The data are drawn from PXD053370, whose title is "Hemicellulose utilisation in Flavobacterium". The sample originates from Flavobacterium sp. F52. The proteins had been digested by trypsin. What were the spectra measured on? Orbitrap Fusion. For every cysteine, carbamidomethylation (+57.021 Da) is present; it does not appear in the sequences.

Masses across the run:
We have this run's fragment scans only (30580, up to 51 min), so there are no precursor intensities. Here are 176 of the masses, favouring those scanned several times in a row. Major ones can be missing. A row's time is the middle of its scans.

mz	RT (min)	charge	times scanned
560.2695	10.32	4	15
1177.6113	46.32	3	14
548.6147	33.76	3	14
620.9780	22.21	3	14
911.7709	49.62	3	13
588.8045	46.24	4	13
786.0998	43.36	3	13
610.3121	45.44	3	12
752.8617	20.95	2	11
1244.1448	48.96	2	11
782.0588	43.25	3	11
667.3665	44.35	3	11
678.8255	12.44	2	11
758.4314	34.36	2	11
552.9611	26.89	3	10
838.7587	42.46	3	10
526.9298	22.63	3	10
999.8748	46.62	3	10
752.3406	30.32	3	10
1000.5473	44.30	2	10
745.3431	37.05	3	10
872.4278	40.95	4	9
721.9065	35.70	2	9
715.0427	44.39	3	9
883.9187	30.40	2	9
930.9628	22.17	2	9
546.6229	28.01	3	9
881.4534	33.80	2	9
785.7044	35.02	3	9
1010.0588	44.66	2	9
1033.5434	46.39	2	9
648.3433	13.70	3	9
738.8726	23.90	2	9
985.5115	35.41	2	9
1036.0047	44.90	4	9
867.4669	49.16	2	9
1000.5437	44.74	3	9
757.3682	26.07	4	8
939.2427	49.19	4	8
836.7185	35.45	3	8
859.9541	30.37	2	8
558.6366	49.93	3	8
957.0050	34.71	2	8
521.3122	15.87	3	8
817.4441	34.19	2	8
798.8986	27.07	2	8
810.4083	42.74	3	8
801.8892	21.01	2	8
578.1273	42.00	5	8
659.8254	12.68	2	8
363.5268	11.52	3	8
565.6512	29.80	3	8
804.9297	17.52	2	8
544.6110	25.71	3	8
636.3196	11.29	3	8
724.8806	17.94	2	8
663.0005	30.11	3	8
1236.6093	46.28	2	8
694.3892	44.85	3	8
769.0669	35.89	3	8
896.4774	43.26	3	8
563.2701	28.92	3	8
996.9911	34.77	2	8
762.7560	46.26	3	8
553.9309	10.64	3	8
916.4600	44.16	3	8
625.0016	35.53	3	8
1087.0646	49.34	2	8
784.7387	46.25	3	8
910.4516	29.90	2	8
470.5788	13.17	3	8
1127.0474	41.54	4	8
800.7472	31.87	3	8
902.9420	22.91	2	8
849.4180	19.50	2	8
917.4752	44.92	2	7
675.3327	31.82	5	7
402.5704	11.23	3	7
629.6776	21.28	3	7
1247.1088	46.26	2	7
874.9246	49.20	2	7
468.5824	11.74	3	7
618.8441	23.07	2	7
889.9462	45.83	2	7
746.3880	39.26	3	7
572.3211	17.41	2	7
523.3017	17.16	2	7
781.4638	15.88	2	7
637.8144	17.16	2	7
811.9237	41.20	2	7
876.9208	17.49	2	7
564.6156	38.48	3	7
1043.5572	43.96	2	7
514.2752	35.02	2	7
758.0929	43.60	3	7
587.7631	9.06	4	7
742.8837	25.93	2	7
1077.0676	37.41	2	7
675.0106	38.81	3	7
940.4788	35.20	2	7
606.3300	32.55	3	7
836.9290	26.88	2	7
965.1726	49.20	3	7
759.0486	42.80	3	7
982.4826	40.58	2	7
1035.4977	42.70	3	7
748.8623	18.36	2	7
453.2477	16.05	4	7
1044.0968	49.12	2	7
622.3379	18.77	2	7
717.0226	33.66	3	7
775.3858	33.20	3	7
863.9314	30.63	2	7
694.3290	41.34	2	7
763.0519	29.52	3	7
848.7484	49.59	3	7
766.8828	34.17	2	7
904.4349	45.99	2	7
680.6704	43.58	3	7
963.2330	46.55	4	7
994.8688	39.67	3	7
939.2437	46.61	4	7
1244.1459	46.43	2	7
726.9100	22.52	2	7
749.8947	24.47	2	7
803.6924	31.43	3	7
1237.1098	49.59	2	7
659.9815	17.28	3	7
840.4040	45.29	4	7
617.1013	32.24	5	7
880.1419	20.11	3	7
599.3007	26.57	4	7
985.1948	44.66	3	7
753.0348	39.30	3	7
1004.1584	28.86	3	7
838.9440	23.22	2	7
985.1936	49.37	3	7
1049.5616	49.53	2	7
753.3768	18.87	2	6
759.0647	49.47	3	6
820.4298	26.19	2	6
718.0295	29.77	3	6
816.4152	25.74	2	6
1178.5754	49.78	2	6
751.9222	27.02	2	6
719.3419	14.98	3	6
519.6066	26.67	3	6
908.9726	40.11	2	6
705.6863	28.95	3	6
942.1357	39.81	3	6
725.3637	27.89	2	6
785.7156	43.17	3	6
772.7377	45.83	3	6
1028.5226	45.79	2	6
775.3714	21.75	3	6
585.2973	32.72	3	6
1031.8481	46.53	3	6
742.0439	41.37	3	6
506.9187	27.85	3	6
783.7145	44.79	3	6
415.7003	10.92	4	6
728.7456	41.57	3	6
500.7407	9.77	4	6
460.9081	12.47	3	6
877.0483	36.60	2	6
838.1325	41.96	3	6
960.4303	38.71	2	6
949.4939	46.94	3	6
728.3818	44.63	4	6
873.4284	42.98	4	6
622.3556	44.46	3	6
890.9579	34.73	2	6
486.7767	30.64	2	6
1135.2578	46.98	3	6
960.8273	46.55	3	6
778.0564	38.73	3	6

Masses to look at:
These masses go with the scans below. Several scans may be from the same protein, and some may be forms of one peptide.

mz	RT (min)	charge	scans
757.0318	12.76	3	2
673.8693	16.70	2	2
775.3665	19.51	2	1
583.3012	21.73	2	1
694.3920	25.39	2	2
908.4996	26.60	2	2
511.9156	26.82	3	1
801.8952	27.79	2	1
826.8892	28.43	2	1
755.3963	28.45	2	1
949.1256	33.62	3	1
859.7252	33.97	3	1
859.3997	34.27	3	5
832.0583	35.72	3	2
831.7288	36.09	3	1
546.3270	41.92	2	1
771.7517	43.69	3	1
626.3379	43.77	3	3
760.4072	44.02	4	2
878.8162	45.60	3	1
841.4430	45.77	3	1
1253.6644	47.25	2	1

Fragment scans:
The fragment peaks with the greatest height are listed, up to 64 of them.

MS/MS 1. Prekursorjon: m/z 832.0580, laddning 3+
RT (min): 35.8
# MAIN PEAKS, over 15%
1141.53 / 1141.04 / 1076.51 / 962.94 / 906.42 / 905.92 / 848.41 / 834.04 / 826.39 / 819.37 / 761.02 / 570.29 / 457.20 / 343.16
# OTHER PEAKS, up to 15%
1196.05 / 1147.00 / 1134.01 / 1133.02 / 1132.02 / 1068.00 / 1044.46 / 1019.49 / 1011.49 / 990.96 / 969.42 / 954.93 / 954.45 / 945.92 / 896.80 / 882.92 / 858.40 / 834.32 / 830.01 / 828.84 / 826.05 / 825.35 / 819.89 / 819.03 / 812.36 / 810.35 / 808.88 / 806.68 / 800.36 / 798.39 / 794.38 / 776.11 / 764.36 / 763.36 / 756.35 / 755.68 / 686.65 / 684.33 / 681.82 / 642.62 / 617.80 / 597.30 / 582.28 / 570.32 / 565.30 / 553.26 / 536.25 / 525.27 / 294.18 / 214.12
Peaks accounted for: {"214.12": "b2", "294.18": "y2", "343.16": "b3", "457.20": "b4", "553.26": "b5-NH3", "565.30": "y5", "570.29": "b5", "582.28": "y10++", "617.80": "y11++", "681.82": "y12++", "684.33": "b6", "761.02": "y20+++", "763.36": "y13++", "819.37": "b15-NH3++", "819.89": "y14++", "826.05": "precursor-H2O+++", "826.39": "precursor-NH3+++", "848.41": "y15++", "905.92": "y16++", "906.42": "y16++ isotope", "954.45": "y17-NH3++", "962.94": "y17++", "1019.49": "y18++", "1068.00": "y19-NH3++", "1076.51": "y19++", "1132.02": "y20-H2O++", "1141.04": "y20++", "1141.53": "y20++ isotope"}
Call: NVENINN(+0.98)GLYQAGEHFQGVDFK
Chance of being right: 98%
Other possibilities: nothing close

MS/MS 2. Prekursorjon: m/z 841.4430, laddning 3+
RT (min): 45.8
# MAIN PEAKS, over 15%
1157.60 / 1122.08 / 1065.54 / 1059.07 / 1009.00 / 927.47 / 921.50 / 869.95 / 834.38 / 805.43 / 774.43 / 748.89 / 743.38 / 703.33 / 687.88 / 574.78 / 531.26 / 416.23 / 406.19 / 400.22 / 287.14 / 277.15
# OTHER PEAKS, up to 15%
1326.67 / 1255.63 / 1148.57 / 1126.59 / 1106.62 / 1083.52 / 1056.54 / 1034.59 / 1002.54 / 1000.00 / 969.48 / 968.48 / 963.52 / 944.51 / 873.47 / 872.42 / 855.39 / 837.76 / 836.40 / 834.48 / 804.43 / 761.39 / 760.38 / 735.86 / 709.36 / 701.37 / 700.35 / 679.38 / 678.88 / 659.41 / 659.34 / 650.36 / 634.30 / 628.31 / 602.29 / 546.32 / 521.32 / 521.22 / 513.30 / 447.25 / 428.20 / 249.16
Peaks accounted for: {"249.16": "a2", "277.15": "b2", "400.22": "int VNVS", "406.19": "b3", "447.25": "y4", "546.32": "y5", "659.41": "y6", "678.88": "y13-H2O++", "679.38": "y13-NH3++", "687.88": "y13++", "760.38": "b7", "761.39": "y14++", "774.43": "y7", "873.47": "b8", "921.50": "y8", "944.51": "b9", "1034.59": "y9", "1059.07": "y21++", "1148.57": "b11"}
Call: YIEPGSILAGM(+15.99)PATALFDIVNVSK
Chance of being right: 99%
Other possibilities: nothing close
Probable second peptide in the scan: VIHDNFEIVEGLMTTVHATTSTQMTADGPSR, charge 4, m/z 840.40; its peaks: y6 602.29, y7 703.33, y8 834.38, b7 855.39, b8 968.48

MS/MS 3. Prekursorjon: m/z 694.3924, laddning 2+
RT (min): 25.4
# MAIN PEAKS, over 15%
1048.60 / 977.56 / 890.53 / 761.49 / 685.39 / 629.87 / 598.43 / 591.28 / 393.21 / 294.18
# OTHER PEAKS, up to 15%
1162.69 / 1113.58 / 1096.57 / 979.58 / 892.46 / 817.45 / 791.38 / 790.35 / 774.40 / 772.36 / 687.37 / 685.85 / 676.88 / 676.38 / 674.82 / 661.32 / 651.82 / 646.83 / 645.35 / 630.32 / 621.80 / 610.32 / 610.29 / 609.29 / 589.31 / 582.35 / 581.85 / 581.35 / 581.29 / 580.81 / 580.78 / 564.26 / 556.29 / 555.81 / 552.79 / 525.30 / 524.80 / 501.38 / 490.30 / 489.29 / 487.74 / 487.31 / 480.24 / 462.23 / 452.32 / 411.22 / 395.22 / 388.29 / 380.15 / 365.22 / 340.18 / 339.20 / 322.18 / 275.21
Peaks accounted for: {"275.21": "y2", "322.18": "b3-H2O", "340.18": "b3", "380.15": "int SEY", "388.29": "y3", "393.21": "b4-H2O", "411.22": "b4", "452.32": "int PLIK", "480.24": "b5-H2O", "489.29": "y8++", "501.38": "y4", "524.80": "y9++", "525.30": "y9++ isotope", "581.35": "y10++", "581.85": "y10++ isotope", "598.43": "y5", "609.29": "b6-H2O", "629.87": "y11++", "661.32": "int PIASEY", "685.39": "precursor-H2O++", "761.49": "y6", "772.36": "b7-H2O", "790.35": "b7", "890.53": "y7", "977.56": "y8", "1048.60": "y9", "1113.58": "b10"}
Call: EPIASEYPLIKK
Chance of being right: 99%
Other possibilities: nothing close

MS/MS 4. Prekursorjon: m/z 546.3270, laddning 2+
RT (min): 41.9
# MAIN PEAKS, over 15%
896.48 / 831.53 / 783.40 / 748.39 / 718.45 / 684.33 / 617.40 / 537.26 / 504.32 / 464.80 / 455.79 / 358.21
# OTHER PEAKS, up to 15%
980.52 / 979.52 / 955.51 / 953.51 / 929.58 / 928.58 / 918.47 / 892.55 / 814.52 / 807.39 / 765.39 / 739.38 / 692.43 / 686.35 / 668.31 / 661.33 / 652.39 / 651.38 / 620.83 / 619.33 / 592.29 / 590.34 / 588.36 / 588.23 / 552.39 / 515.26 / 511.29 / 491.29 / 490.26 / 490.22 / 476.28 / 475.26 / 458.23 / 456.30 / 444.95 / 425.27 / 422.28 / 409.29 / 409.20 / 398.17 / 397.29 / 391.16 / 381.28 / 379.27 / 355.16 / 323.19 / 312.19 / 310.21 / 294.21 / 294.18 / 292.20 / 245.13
Peaks accounted for: {"294.18": "int PIT-H2O", "312.19": "int PIT", "425.27": "int PITI", "455.79": "y8-H2O++", "464.80": "y8++", "475.26": "b4", "504.32": "y4", "617.40": "y5", "718.45": "y6", "814.52": "y7-NH3", "831.53": "y7", "928.58": "y8"}
Call: YPITIPFIK
Chance of being right: 50%
Other possibilities: YPLTIPFIK (50%)
I/L variants: identical fragment masses.

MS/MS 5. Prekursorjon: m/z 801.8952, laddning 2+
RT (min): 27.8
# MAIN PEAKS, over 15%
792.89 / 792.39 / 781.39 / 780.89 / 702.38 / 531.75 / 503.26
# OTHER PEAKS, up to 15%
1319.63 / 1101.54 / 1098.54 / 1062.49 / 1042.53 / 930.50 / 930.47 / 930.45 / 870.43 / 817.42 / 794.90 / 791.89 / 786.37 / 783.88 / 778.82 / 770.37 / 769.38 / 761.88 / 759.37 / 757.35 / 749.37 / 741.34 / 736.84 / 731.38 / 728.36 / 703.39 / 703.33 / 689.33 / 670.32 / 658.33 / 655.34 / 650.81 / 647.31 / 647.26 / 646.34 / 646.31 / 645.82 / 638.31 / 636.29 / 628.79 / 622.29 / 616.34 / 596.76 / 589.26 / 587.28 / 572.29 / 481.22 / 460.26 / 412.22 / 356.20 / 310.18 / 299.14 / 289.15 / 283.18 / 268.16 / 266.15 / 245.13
Peaks accounted for: {"460.26": "y3", "531.75": "y8++", "589.26": "y9++", "638.31": "b6-NH3", "655.34": "b6", "702.38": "y5", "786.37": "b7", "792.89": "precursor-H2O++", "817.42": "y6", "930.45": "y7-H2O", "1062.49": "y8"}
Call: AQLLDNMDLERER
Chance of being right: 99%
Other possibilities: nothing close

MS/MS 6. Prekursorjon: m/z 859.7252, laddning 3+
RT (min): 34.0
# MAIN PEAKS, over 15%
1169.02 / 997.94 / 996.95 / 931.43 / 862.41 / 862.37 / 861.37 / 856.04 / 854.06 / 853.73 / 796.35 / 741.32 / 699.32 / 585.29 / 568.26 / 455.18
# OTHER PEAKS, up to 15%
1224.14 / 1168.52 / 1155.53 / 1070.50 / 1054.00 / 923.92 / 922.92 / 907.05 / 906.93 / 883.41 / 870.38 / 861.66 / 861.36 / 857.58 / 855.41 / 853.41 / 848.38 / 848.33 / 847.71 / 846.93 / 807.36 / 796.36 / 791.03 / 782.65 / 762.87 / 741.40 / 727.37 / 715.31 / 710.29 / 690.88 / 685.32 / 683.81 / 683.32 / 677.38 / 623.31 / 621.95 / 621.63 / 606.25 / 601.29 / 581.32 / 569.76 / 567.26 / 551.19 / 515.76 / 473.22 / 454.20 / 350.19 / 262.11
Peaks accounted for: {"454.20": "b4-H2O", "455.18": "b4-NH3", "568.26": "b5-NH3", "585.29": "b5", "683.81": "y11++", "796.36": "b7-NH3", "853.73": "precursor-H2O+++", "854.06": "precursor-NH3+++", "922.92": "y16-NH3++", "931.43": "y16++", "996.95": "y17++", "1168.52": "y20++", "1169.02": "y20++ isotope"}
Call: QLDDIMPANVNTEMSN(+0.98)HYNITR
Chance of being right: 25%
Other possibilities: QLDDIMPANVNTEMSNHYN(+0.98)ITR (25%)
These differ only in where the modification sits.

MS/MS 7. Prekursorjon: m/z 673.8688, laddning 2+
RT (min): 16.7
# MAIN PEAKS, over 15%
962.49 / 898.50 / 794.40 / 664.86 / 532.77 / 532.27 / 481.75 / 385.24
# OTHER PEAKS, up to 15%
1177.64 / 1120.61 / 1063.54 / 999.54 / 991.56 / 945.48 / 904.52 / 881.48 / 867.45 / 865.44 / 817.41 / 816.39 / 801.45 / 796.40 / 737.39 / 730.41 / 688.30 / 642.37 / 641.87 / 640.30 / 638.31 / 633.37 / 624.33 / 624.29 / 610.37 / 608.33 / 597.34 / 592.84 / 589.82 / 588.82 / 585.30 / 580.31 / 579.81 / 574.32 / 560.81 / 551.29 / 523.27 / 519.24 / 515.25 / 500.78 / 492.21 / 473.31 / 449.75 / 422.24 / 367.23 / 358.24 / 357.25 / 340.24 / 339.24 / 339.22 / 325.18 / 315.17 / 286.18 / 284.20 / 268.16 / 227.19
Peaks accounted for: {"268.16": "int ALT-H2O", "284.20": "b3", "286.18": "int ALT", "325.18": "int PAGV", "357.25": "a4", "358.24": "y3-CH4SO", "367.23": "b4-H2O", "385.24": "b4", "422.24": "y3", "449.75": "y9-CH4SO++", "481.75": "y9++", "523.27": "y10-H2O++", "532.27": "y10++", "532.77": "y10++ isotope", "551.29": "y4", "574.32": "y5-CH4SO", "579.81": "y11-H2O++", "580.31": "y11-NH3++", "588.82": "y11++", "624.33": "y12++", "638.31": "y5", "641.87": "precursor-CH4SO++", "664.86": "precursor-H2O++", "730.41": "y7-CH4SO", "737.39": "y6", "794.40": "y7", "801.45": "y8-CH4SO", "865.44": "y8", "898.50": "y9-CH4SO", "945.48": "y9-NH3", "962.49": "y9", "1063.54": "y10"}
Call: VALTPAGVSEM(+15.99)KK
Chance of being right: 99%
Other possibilities: nothing close

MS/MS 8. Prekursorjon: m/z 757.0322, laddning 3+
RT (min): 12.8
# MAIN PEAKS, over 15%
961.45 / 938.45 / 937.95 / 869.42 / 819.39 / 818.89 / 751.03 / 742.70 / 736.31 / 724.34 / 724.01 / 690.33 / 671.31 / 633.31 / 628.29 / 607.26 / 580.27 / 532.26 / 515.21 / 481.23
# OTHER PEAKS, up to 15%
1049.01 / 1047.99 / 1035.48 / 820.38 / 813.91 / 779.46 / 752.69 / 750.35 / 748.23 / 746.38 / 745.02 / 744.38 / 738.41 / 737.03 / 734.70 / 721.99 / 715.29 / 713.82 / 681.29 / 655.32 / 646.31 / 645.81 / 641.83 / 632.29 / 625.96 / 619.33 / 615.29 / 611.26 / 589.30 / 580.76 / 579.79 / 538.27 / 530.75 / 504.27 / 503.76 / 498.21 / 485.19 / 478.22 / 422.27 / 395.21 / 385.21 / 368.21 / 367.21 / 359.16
Peaks accounted for: {"367.21": "a4", "395.21": "b4", "478.22": "y4", "481.23": "y8++", "503.76": "b9++", "504.27": "a5", "532.26": "b5", "538.27": "b10-H2O++", "580.27": "y10-NH3++", "607.26": "y5", "615.29": "b6-H2O", "632.29": "y11++", "633.31": "b6", "645.81": "b12-H2O++", "646.31": "b12-NH3++", "671.31": "y17+++", "690.33": "y18+++", "713.82": "y12++", "724.01": "y19+++", "724.34": "y19+++ isotope", "736.31": "y6", "751.03": "precursor-H2O+++", "818.89": "y14++", "819.39": "y14++ isotope", "869.42": "y15++", "937.95": "y16++", "938.45": "y16++ isotope", "961.45": "y8", "1047.99": "b19++"}
Call: VTGHHTPLYSTNPKEESTDR
Chance of being right: 99%
Other possibilities: nothing close

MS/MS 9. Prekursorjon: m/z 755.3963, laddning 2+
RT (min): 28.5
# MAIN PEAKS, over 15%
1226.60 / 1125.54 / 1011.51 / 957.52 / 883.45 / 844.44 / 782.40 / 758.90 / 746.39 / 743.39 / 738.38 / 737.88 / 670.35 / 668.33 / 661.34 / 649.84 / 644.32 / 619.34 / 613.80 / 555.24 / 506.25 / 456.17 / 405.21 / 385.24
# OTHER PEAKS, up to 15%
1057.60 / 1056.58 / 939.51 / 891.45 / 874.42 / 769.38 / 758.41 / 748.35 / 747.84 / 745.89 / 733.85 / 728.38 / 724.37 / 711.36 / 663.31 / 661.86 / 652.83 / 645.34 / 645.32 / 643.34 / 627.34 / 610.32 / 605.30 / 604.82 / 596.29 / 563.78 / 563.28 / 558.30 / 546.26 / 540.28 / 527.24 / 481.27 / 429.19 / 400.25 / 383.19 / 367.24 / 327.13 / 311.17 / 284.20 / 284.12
Peaks accounted for: {"284.20": "b3", "367.24": "b4-H2O", "383.19": "y6-NH3++", "385.24": "b4", "405.21": "y3", "481.27": "b5-H2O", "506.25": "y4", "563.28": "y9++", "563.78": "y9++ isotope", "605.30": "y10-NH3++", "610.32": "b6-NH3", "613.80": "y10++", "619.34": "y5", "627.34": "b6", "661.34": "y11-H2O++", "670.35": "y11++", "711.36": "b7-NH3", "728.38": "b7", "746.39": "precursor-H2O++", "782.40": "y6", "874.42": "b8-NH3", "883.45": "y7", "891.45": "b8", "1011.51": "y8", "1125.54": "y9", "1226.60": "y10"}
Call: GLITNQTYLTTER
Chance of being right: 99%
Other possibilities: nothing close

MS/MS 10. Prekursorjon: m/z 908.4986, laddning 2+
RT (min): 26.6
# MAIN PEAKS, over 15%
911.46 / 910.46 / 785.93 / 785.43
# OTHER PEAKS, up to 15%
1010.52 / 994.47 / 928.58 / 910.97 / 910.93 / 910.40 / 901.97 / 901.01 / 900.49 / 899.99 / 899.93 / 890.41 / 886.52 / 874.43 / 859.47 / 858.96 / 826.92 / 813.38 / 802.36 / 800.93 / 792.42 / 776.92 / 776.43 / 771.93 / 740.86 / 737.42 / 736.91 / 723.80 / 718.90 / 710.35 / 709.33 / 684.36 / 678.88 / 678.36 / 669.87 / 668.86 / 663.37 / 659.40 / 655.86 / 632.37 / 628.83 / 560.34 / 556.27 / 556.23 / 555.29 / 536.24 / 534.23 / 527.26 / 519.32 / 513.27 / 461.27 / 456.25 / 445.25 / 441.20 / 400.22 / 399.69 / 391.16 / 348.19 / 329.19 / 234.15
Peaks accounted for: {"234.15": "y2", "348.19": "y3", "441.20": "int PTQN", "445.25": "b4", "461.27": "y4", "555.29": "b5-H2O", "556.23": "int PTQND", "556.27": "b5-NH3", "560.34": "y5", "628.83": "b11++", "659.40": "y6", "669.87": "b12-NH3++", "678.36": "b12++", "736.91": "y13++", "737.42": "y13++ isotope", "776.43": "y14-H2O++", "776.92": "y14-NH3++", "785.43": "y14++", "785.93": "y14++ isotope", "802.36": "b7", "826.92": "b15-NH3++", "858.96": "y15++", "859.47": "y15++ isotope", "886.52": "y8", "899.99": "precursor-NH3++"}
Call: VFPTQNDKNLVVINSK
Chance of being right: 99%
Other possibilities: nothing close

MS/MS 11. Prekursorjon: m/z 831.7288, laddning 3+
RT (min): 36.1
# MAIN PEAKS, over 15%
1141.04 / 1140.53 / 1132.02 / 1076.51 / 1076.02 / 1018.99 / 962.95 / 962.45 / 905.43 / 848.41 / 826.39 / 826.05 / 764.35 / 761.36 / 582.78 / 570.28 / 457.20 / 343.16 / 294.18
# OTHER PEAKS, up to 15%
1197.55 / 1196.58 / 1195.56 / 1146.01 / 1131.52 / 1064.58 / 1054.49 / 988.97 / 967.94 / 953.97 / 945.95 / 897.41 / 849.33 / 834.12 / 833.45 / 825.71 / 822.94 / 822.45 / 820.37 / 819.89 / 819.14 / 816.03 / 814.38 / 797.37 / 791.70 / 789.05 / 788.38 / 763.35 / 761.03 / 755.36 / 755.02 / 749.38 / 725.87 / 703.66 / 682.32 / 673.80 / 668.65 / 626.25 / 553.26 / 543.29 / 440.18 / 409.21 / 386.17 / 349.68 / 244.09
Compared with scan 1, the neutral mass is about 0.99 Da lighter. Recurring here: scan 1's b3, b4, b5, y2, y13++, y14++ and y15++. Shifted by that mass, divided by the ion's charge: that scan's y16++ to 905.43, y17++ to 962.45, y18++ to 1018.99, y19++ to 1076.02, y20++ to 1140.53.
Peaks accounted for: {"294.18": "y2", "343.16": "b3", "386.17": "int QAGE", "409.21": "y3", "440.18": "b4-NH3", "457.20": "b4", "553.26": "b5-NH3", "570.28": "b5", "763.35": "y13++", "819.89": "y14++", "825.71": "precursor-H2O+++", "826.05": "precursor-NH3+++", "826.39": "precursor-NH3+++ isotope", "848.41": "y15++", "905.43": "y16++", "962.45": "y17++", "962.95": "y17++ isotope", "1018.99": "y18++", "1076.02": "y19++", "1076.51": "y19++ isotope", "1131.52": "b10", "1132.02": "y20-NH3++", "1140.53": "y20++", "1141.04": "y20++ isotope"}
Call: NVENINNGLYQAGEHFQGVDFK
Chance of being right: 99%
Other possibilities: nothing close

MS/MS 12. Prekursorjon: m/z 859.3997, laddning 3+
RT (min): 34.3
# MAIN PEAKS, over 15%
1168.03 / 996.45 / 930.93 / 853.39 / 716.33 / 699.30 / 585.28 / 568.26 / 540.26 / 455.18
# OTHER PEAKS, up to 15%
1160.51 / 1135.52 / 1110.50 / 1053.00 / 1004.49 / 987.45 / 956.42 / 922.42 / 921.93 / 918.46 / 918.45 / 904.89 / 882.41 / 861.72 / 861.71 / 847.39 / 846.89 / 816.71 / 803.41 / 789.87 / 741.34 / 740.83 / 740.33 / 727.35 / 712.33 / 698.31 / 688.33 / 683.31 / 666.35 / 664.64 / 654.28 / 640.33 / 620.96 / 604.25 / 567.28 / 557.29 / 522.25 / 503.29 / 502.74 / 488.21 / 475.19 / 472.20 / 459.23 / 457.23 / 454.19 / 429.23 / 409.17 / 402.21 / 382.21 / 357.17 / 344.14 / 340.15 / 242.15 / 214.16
Peaks accounted for: {"242.15": "b2", "340.15": "b3-NH3", "344.14": "int LDD", "357.17": "b3", "382.21": "int PANV", "402.21": "y6++", "454.19": "b4-H2O", "455.18": "b4-NH3", "457.23": "int LDDI", "459.23": "y7++", "472.20": "b4", "502.74": "y8++", "503.29": "y4", "557.29": "a5", "567.28": "b5-H2O", "568.26": "y9++", "585.28": "b5", "666.35": "y5", "683.31": "y11++", "688.33": "a6", "698.31": "b6-H2O", "699.30": "b6-NH3", "716.33": "b6", "740.33": "y12++", "740.83": "y12++ isotope", "741.34": "y12++ 2nd isotope", "789.87": "y13++", "803.41": "y6", "816.71": "y21+++", "846.89": "y14++", "847.39": "y14++ isotope", "853.39": "precursor-H2O+++", "882.41": "y15++", "921.93": "y16-H2O++", "922.42": "y16-NH3++", "930.93": "y16++", "987.45": "y8-NH3", "996.45": "y17++", "1004.49": "y8", "1053.00": "y18++", "1110.50": "y19++", "1135.52": "y9", "1168.03": "y20++"}
Call: QLDDIMPANVNTEMSNHYNITR
Chance of being right: 99%
Other possibilities: nothing close

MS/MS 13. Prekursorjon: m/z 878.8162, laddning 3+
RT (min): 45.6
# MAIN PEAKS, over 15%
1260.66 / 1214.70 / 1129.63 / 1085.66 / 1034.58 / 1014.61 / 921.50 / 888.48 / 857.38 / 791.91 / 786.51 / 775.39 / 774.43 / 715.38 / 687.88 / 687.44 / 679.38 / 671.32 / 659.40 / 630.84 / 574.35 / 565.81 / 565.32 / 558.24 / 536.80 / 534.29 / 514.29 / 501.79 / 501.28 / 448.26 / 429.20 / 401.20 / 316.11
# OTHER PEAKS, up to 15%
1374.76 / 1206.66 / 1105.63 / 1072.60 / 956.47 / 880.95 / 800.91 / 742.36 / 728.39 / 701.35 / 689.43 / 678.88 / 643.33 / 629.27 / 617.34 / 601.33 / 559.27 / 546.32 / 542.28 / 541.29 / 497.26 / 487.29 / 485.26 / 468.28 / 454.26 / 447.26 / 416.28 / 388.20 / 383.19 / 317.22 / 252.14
Compared with scan 2, this peptide measures about 112.12 Da heavier. The peaks in common include that scan's y4, y5, y6, y7, y8, y9 and y13++. Shifted by that mass: scan 2's b11 to 1260.66 (b12 here).
Peaks accounted for: {"388.20": "b7++", "447.26": "y4", "454.26": "int PATAL", "468.28": "int PGSIL", "501.28": "b9++", "501.79": "b9++ isotope", "534.29": "b4", "536.80": "b10++", "546.32": "y5", "565.32": "b11++", "565.81": "b11++ isotope", "601.33": "int PATALF", "630.84": "b12++", "659.40": "y6", "678.88": "y13-H2O++", "679.38": "y13-H2O++ isotope", "687.88": "y13++", "774.43": "y7", "775.39": "b7", "791.91": "b16-H2O++", "800.91": "b16++", "888.48": "b8", "921.50": "y8", "1034.58": "y9", "1072.60": "b10", "1105.63": "y10", "1129.63": "b11", "1206.66": "y11", "1260.66": "b12", "1374.76": "y13"}
Call: KYIEPGSILAGMPATALFDIVNVSK
Chance of being right: 90%
Other possibilities: nothing close
Probable second peptide in the scan: GEEILEADIVLSAVGIK, charge 2, m/z 878.49; its peaks: b3 316.11, y4 416.28, b4 429.20, b5 542.28, y6 574.35, b6 671.32, y7 687.44, b7 742.36, y8 786.51, b8 857.38, y10 1014.61, y11 1085.66, y12 1214.70

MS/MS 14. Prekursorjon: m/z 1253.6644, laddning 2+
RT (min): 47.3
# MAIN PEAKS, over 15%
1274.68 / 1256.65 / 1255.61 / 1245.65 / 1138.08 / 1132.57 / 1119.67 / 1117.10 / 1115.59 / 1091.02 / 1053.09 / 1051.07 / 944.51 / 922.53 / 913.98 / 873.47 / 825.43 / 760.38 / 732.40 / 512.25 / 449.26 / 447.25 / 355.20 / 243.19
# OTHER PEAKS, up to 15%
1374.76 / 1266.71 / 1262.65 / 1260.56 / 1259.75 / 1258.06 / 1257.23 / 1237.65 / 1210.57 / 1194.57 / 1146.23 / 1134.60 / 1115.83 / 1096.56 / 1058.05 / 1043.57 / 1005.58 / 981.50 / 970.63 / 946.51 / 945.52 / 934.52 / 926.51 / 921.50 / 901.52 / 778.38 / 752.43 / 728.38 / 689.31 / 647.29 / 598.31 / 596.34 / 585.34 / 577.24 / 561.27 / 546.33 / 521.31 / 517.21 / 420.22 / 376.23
Relative to scan 2, the neutral mass is about 15.99 Da lighter. Shared peaks include scan 2's b7, b8, b9, y4, y5 and y8. Moved by the same mass, divided by the ion's charge: scan 2's b11 to 1132.57, y21++ to 1051.07.
Peaks accounted for: {"355.20": "int PGSI", "447.25": "y4", "546.33": "y5", "647.29": "b6", "760.38": "b7", "873.47": "b8", "921.50": "y8", "926.51": "b9-H2O", "944.51": "b9", "1051.07": "y21++", "1115.59": "y22++", "1132.57": "b11", "1374.76": "y13"}
Call: YIEPGSILAGMPATALFDIVNVSK
Chance of being right: 90%
Other possibilities: nothing close

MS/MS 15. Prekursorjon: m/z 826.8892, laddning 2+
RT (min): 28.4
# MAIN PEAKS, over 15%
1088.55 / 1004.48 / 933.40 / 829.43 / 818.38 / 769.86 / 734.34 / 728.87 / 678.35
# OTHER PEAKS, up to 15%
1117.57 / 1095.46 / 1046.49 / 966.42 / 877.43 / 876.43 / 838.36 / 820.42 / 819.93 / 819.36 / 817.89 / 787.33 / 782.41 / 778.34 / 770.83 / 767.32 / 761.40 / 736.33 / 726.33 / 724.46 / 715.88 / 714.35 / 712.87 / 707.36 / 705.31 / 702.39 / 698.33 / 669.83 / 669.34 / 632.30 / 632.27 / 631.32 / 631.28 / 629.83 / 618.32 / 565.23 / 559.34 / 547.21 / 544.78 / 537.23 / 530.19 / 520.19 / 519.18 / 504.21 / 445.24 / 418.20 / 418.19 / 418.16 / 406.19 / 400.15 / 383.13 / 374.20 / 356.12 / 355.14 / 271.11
Peaks accounted for: {"355.14": "b5-H2O", "356.12": "b5-NH3", "519.18": "b6-NH3", "559.34": "y5", "631.28": "b7-H2O", "632.27": "b7-NH3", "669.34": "y12++", "761.40": "y7", "769.86": "y14++", "817.89": "precursor-H2O++", "818.38": "precursor-NH3++", "876.43": "y8", "877.43": "y8 isotope", "1004.48": "y9", "1117.57": "y10"}
Call: GGNSGYIQDSDLDAIK
Chance of being right: 90%
Other possibilities: nothing close

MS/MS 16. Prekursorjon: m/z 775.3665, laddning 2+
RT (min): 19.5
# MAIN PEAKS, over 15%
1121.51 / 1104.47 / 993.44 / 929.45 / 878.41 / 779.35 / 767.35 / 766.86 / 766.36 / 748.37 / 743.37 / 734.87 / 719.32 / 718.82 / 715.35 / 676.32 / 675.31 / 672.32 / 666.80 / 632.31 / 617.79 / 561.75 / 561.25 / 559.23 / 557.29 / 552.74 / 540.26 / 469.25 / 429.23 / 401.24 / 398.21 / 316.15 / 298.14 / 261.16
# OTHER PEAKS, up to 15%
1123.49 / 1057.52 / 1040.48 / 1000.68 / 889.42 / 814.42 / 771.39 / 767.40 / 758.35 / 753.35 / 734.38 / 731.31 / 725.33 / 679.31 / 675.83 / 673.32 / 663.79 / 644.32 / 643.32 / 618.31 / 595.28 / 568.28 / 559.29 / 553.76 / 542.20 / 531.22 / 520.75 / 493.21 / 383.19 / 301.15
Peaks accounted for: {"261.16": "y2", "298.14": "b3-H2O", "316.15": "b3", "398.21": "y3", "401.24": "a4", "429.23": "b4", "469.25": "y4", "540.26": "b5-NH3", "552.74": "y9-NH3++", "557.29": "b5", "561.25": "y9++", "561.75": "y9++ isotope", "617.79": "y10++", "632.31": "y5", "666.80": "y11-NH3++", "672.32": "b6", "675.31": "y11++", "715.35": "y6-CH4SO", "718.82": "y12++", "719.32": "y12++ isotope", "743.37": "precursor-CH4SO++", "766.36": "precursor-H2O++", "766.86": "precursor-NH3++", "767.35": "precursor-NH3++ isotope", "771.39": "b7", "779.35": "y6", "814.42": "y7-CH4SO", "878.41": "y7", "929.45": "y8-CH4SO", "993.44": "y8", "1104.47": "y9-NH3", "1121.51": "y9"}
Call: LSDLQDVM(+15.99)YAHNK
Chance of being right: 99%
Other possibilities: nothing close

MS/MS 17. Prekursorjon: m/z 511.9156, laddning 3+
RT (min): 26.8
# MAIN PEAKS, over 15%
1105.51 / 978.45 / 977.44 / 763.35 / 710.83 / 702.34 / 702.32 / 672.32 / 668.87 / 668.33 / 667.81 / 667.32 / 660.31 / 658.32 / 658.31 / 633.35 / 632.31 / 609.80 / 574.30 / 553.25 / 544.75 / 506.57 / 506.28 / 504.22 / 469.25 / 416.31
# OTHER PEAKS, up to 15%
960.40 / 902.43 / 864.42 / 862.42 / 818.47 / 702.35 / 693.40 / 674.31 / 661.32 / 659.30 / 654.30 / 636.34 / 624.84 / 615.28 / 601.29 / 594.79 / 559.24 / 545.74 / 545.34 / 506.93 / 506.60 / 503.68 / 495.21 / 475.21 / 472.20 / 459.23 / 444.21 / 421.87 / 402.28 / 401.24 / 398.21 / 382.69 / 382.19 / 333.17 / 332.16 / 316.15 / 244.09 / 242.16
Relative to scan 16, the neutral mass is about 15.99 Da lighter. Shared peaks include scan 16's b3, b6, y3, y4 and y5. Moved by the same mass, divided by the ion's charge: scan 16's y6 to 763.35, y7 to 862.42, y8 to 977.44, y9 to 1105.51, y9++ to 553.25.
Peaks accounted for: {"316.15": "b3", "398.21": "y3", "444.21": "int SDLQ", "469.25": "y4", "472.20": "int DLQD", "544.75": "y9-NH3++", "553.25": "y9++", "601.29": "y10-NH3++", "609.80": "y10++", "615.28": "y5-NH3", "632.31": "y5", "654.30": "b6-H2O", "658.31": "y11-H2O++", "667.32": "y11++", "672.32": "b6", "702.32": "y12-NH3++", "710.83": "y12++", "763.35": "y6", "862.42": "y7", "902.43": "b8", "977.44": "y8", "978.45": "y8 isotope", "1105.51": "y9"}
Call: LSDLQDVMYAHNK
Chance of being right: 99%
Other possibilities: nothing close

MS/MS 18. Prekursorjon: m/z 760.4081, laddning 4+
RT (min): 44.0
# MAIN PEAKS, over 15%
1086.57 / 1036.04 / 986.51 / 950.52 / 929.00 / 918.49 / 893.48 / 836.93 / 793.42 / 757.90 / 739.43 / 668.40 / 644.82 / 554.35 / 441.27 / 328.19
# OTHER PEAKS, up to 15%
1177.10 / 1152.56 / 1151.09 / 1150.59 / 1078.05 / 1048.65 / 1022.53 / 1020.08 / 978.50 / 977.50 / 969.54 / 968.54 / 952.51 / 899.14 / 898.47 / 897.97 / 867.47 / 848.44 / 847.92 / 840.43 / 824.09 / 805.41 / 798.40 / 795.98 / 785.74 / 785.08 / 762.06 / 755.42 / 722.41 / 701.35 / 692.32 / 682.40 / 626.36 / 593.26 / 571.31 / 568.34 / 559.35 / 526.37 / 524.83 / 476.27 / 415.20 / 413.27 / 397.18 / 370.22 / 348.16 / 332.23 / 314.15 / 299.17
Peaks accounted for: {"299.17": "int LNA", "314.15": "int NAQ", "328.19": "b3", "332.23": "y3", "413.27": "a4", "415.20": "int NAQT", "441.27": "b4", "554.35": "b5", "559.35": "y5", "644.82": "y11++", "668.40": "b6", "739.43": "b7", "757.90": "y13++", "793.42": "y14++", "836.93": "y15++", "893.48": "y16++", "929.00": "y17++", "950.52": "b9-H2O", "968.54": "b9", "977.50": "y18-H2O++", "986.51": "y18++", "1022.53": "y9", "1036.04": "y19++", "1078.05": "y20-NH3++", "1086.57": "y20++", "1150.59": "y21++", "1151.09": "y21++ isotope"}
Call: LDVLLNAQTVDALSALIHEDNAYNIGKK
Chance of being right: 99%
Other possibilities: nothing close
Probable second peptide in the scan: DKGYEVLLLDSPIISHLIQK, charge 3, m/z 761.10; its peaks: b5 593.26, b6 692.32, b7 805.41, b8 918.49, y9 1048.65

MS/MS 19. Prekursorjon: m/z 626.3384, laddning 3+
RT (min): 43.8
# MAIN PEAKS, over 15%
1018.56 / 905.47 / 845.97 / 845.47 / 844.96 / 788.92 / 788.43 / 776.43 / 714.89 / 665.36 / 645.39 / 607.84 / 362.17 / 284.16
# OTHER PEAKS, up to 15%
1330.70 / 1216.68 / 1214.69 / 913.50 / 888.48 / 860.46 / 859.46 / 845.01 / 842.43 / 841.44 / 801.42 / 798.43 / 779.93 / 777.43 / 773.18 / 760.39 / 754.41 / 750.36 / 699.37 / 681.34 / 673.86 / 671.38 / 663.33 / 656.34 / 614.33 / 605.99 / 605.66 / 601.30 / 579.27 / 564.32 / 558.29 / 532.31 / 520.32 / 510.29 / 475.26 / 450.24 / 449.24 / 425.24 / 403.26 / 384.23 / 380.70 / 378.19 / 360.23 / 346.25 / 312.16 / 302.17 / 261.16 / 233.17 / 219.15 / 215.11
Peaks accounted for: {"261.16": "int IF", "284.16": "b3-H2O", "302.17": "b3", "312.16": "int VDP", "346.25": "y3", "360.23": "int IFV", "362.17": "int FVD", "403.26": "y4", "425.24": "int DPVL", "449.24": "b4", "475.26": "int IFVD", "532.31": "y5", "607.84": "y11++", "645.39": "y6", "656.34": "y12-H2O++", "663.33": "b6", "665.36": "y12++", "714.89": "y13++", "760.39": "b7", "776.43": "y7", "788.43": "y14++", "788.92": "y14++ isotope", "841.44": "b8-H2O", "844.96": "y15++", "845.47": "y15++ isotope", "845.97": "y15++ 2nd isotope", "859.46": "b8", "888.48": "y16++", "905.47": "y8", "1018.56": "y9", "1214.69": "y11"}
Call: TSIFVDPVLEMIEGAKK
Chance of being right: 99%
Other possibilities: nothing close

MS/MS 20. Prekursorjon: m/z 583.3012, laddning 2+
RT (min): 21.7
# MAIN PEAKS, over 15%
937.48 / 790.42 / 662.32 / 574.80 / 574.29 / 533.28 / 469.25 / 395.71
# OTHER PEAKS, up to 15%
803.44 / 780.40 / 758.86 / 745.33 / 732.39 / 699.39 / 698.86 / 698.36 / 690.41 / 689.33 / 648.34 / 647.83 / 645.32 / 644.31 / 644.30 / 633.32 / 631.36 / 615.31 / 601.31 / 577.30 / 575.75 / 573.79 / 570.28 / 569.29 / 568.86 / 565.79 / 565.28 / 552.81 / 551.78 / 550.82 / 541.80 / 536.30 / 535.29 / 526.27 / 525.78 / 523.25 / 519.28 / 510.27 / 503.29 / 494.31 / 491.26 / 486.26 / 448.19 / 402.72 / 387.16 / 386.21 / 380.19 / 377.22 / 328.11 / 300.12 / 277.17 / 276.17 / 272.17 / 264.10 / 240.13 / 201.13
Peaks accounted for: {"272.17": "y2", "386.21": "y3", "395.71": "y6++", "469.25": "y7++", "510.27": "y8-NH3++", "533.28": "y4", "574.29": "precursor-H2O++", "574.80": "precursor-H2O++ isotope", "615.31": "b5-H2O", "633.32": "b5", "644.31": "y5-H2O", "662.32": "y5", "780.40": "b6", "790.42": "y6", "937.48": "y7"}
Call: EVFKEFNPR
Chance of being right: 99%
Other possibilities: nothing close

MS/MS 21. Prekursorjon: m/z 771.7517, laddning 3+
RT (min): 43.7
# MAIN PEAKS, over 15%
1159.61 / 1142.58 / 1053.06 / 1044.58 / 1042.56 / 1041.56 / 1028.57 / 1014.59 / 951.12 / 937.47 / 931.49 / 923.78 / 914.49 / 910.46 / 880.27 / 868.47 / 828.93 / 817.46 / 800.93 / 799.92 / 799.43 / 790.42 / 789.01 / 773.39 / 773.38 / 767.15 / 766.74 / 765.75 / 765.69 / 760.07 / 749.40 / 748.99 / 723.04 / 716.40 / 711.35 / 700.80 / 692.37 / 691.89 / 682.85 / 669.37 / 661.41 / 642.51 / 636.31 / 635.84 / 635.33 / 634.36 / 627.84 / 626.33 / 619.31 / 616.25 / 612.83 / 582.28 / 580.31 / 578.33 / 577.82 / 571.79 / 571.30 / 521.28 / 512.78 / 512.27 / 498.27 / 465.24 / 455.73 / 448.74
Peaks accounted for: {"455.73": "b10-H2O++", "512.27": "b11-H2O++", "521.28": "b11++", "571.30": "y10-H2O++", "571.79": "y10-NH3++", "577.82": "b12++", "580.31": "y10++", "626.33": "b13-H2O++", "627.84": "y11-H2O++", "635.33": "b13++", "691.89": "b14++", "716.40": "y6", "765.75": "precursor-H2O+++", "790.42": "b16-H2O++", "799.43": "b16++", "817.46": "y7", "910.46": "b10-H2O", "914.49": "y8-NH3", "931.49": "y8", "1028.57": "y19++", "1041.56": "b11", "1044.58": "y9", "1142.58": "y10-NH3", "1159.61": "y10"}
Call: GAEN(+0.98)GKVIASLIDLNTGNVLWK
Chance of being right: 75%
Other possibilities: nothing close

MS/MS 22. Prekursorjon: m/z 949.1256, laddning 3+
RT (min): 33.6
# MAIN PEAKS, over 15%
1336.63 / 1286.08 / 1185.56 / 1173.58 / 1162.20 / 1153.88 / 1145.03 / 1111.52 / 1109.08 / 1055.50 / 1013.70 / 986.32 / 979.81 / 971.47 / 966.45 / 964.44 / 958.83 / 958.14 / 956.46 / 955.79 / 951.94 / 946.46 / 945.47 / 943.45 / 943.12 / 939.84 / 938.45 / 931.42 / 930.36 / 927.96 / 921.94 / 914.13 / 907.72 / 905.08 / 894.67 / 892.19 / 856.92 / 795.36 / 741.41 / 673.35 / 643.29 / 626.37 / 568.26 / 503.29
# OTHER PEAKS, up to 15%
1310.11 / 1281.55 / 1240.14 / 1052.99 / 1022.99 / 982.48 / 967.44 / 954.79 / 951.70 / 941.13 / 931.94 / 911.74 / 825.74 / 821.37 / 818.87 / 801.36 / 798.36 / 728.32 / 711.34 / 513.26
Against scan 12, this peptide measures about 269.18 Da heavier. Recurring here: scan 12's y4, y9++ and y18++.
Peaks accounted for: {"503.29": "y4", "568.26": "y9++", "626.37": "b5", "921.94": "y16-H2O++", "943.12": "precursor-H2O+++", "943.45": "precursor-NH3+++", "956.46": "b17-NH3++", "1052.99": "y18++"}
Call: LRQLDDIMPANVNTEMSNHYNITR
Chance of being right: 60%
Other possibilities: nothing close

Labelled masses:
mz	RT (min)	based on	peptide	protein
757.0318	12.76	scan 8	VTGHHTPLYSTNPKEESTDR	chitinase (A0A444W4X4)
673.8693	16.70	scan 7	VALTPAGVSEM(+15.99)KK	Alanine dehydrogenase (A0ABY0LWC5)
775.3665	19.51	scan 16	LSDLQDVM(+15.99)YAHNK	Polyphosphate:nucleotide phosphotransferase, PPK2 family (A0ABY0LVV4)
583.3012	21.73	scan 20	EVFKEFNPR	Polyphosphate:nucleotide phosphotransferase, PPK2 family (A0ABY0LVV4)
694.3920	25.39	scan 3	EPIASEYPLIKK	Alanine dehydrogenase (A0ABY0LWC5)
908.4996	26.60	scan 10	VFPTQNDKNLVVINSK	-
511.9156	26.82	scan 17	LSDLQDVMYAHNK	Polyphosphate:nucleotide phosphotransferase, PPK2 family (A0ABY0LVV4)
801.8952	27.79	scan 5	AQLLDNMDLERER	lepA
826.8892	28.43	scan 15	GGNSGYIQDSDLDAIK	-
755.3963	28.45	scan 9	GLITNQTYLTTER	lepA
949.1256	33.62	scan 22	LRQLDDIMPANVNTEMSNHYNITR (uncertain)	Alanine dehydrogenase (A0ABY0LWC5), if the peptide is right
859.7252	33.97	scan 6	QLDDIMPANVNTEMSN(+0.98)HYNITR (only a guess)	Alanine dehydrogenase (A0ABY0LWC5), if the peptide is right
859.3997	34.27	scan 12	QLDDIMPANVNTEMSNHYNITR	Alanine dehydrogenase (A0ABY0LWC5)
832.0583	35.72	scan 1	NVENINN(+0.98)GLYQAGEHFQGVDFK	chitinase (A0A444W4X4)
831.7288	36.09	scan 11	NVENINNGLYQAGEHFQGVDFK	chitinase (A0A444W4X4)
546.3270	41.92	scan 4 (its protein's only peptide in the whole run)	YPITIPFIK (I or L uncertain)	Tic20 domain containing protein (A0A444VTD7) (rests on one peptide)
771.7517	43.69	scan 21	GAEN(+0.98)GKVIASLIDLNTGNVLWK (uncertain)	-
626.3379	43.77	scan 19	TSIFVDPVLEMIEGAKK	-
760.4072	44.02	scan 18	LDVLLNAQTVDALSALIHEDNAYNIGKK	lepA
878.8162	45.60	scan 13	KYIEPGSILAGMPATALFDIVNVSK	Multidrug resistance protein MexA (A0A1G5BFU9)
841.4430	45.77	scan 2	YIEPGSILAGM(+15.99)PATALFDIVNVSK	Multidrug resistance protein MexA (A0A1G5BFU9)
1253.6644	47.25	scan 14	YIEPGSILAGMPATALFDIVNVSK	Multidrug resistance protein MexA (A0A1G5BFU9)

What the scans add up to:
- Scans 1, 8 and 11: 2 peptides of chitinase (NU08_0368, A0A444W4X4, Flavobacterium anhuiense). These scans cover residues 214-233 and 261-282 of its 364 residues.
- Scans 2, 13 and 14: 2 peptides of Multidrug resistance protein MexA (mexA_1, A0A1G5BFU9, Flavobacterium anhuiense). These scans cover residues 178-202 of its 355 residues.
- Scans 3, 7 and 12: 3 peptides of Alanine dehydrogenase (SAMN02927916_3103, A0ABY0LWC5, Flavobacterium anhuiense). These scans cover residues 16-28, 76-87 and 206-227 of its 372 residues. Scans 6 and 22 may belong here too.
- Scans 5, 9 and 18: 3 peptides of Elongation factor 4 (lepA, A0A444W0P5, Flavobacterium anhuiense). These scans cover residues 38-50, 428-440 and 485-512 of its 598 residues.
- Scans 16, 17 and 20: 2 peptides of Polyphosphate:nucleotide phosphotransferase, PPK2 family (SAMN02927916_3055, A0ABY0LVV4, Flavobacterium anhuiense). These scans cover residues 44-56 and 77-85 of its 292 residues.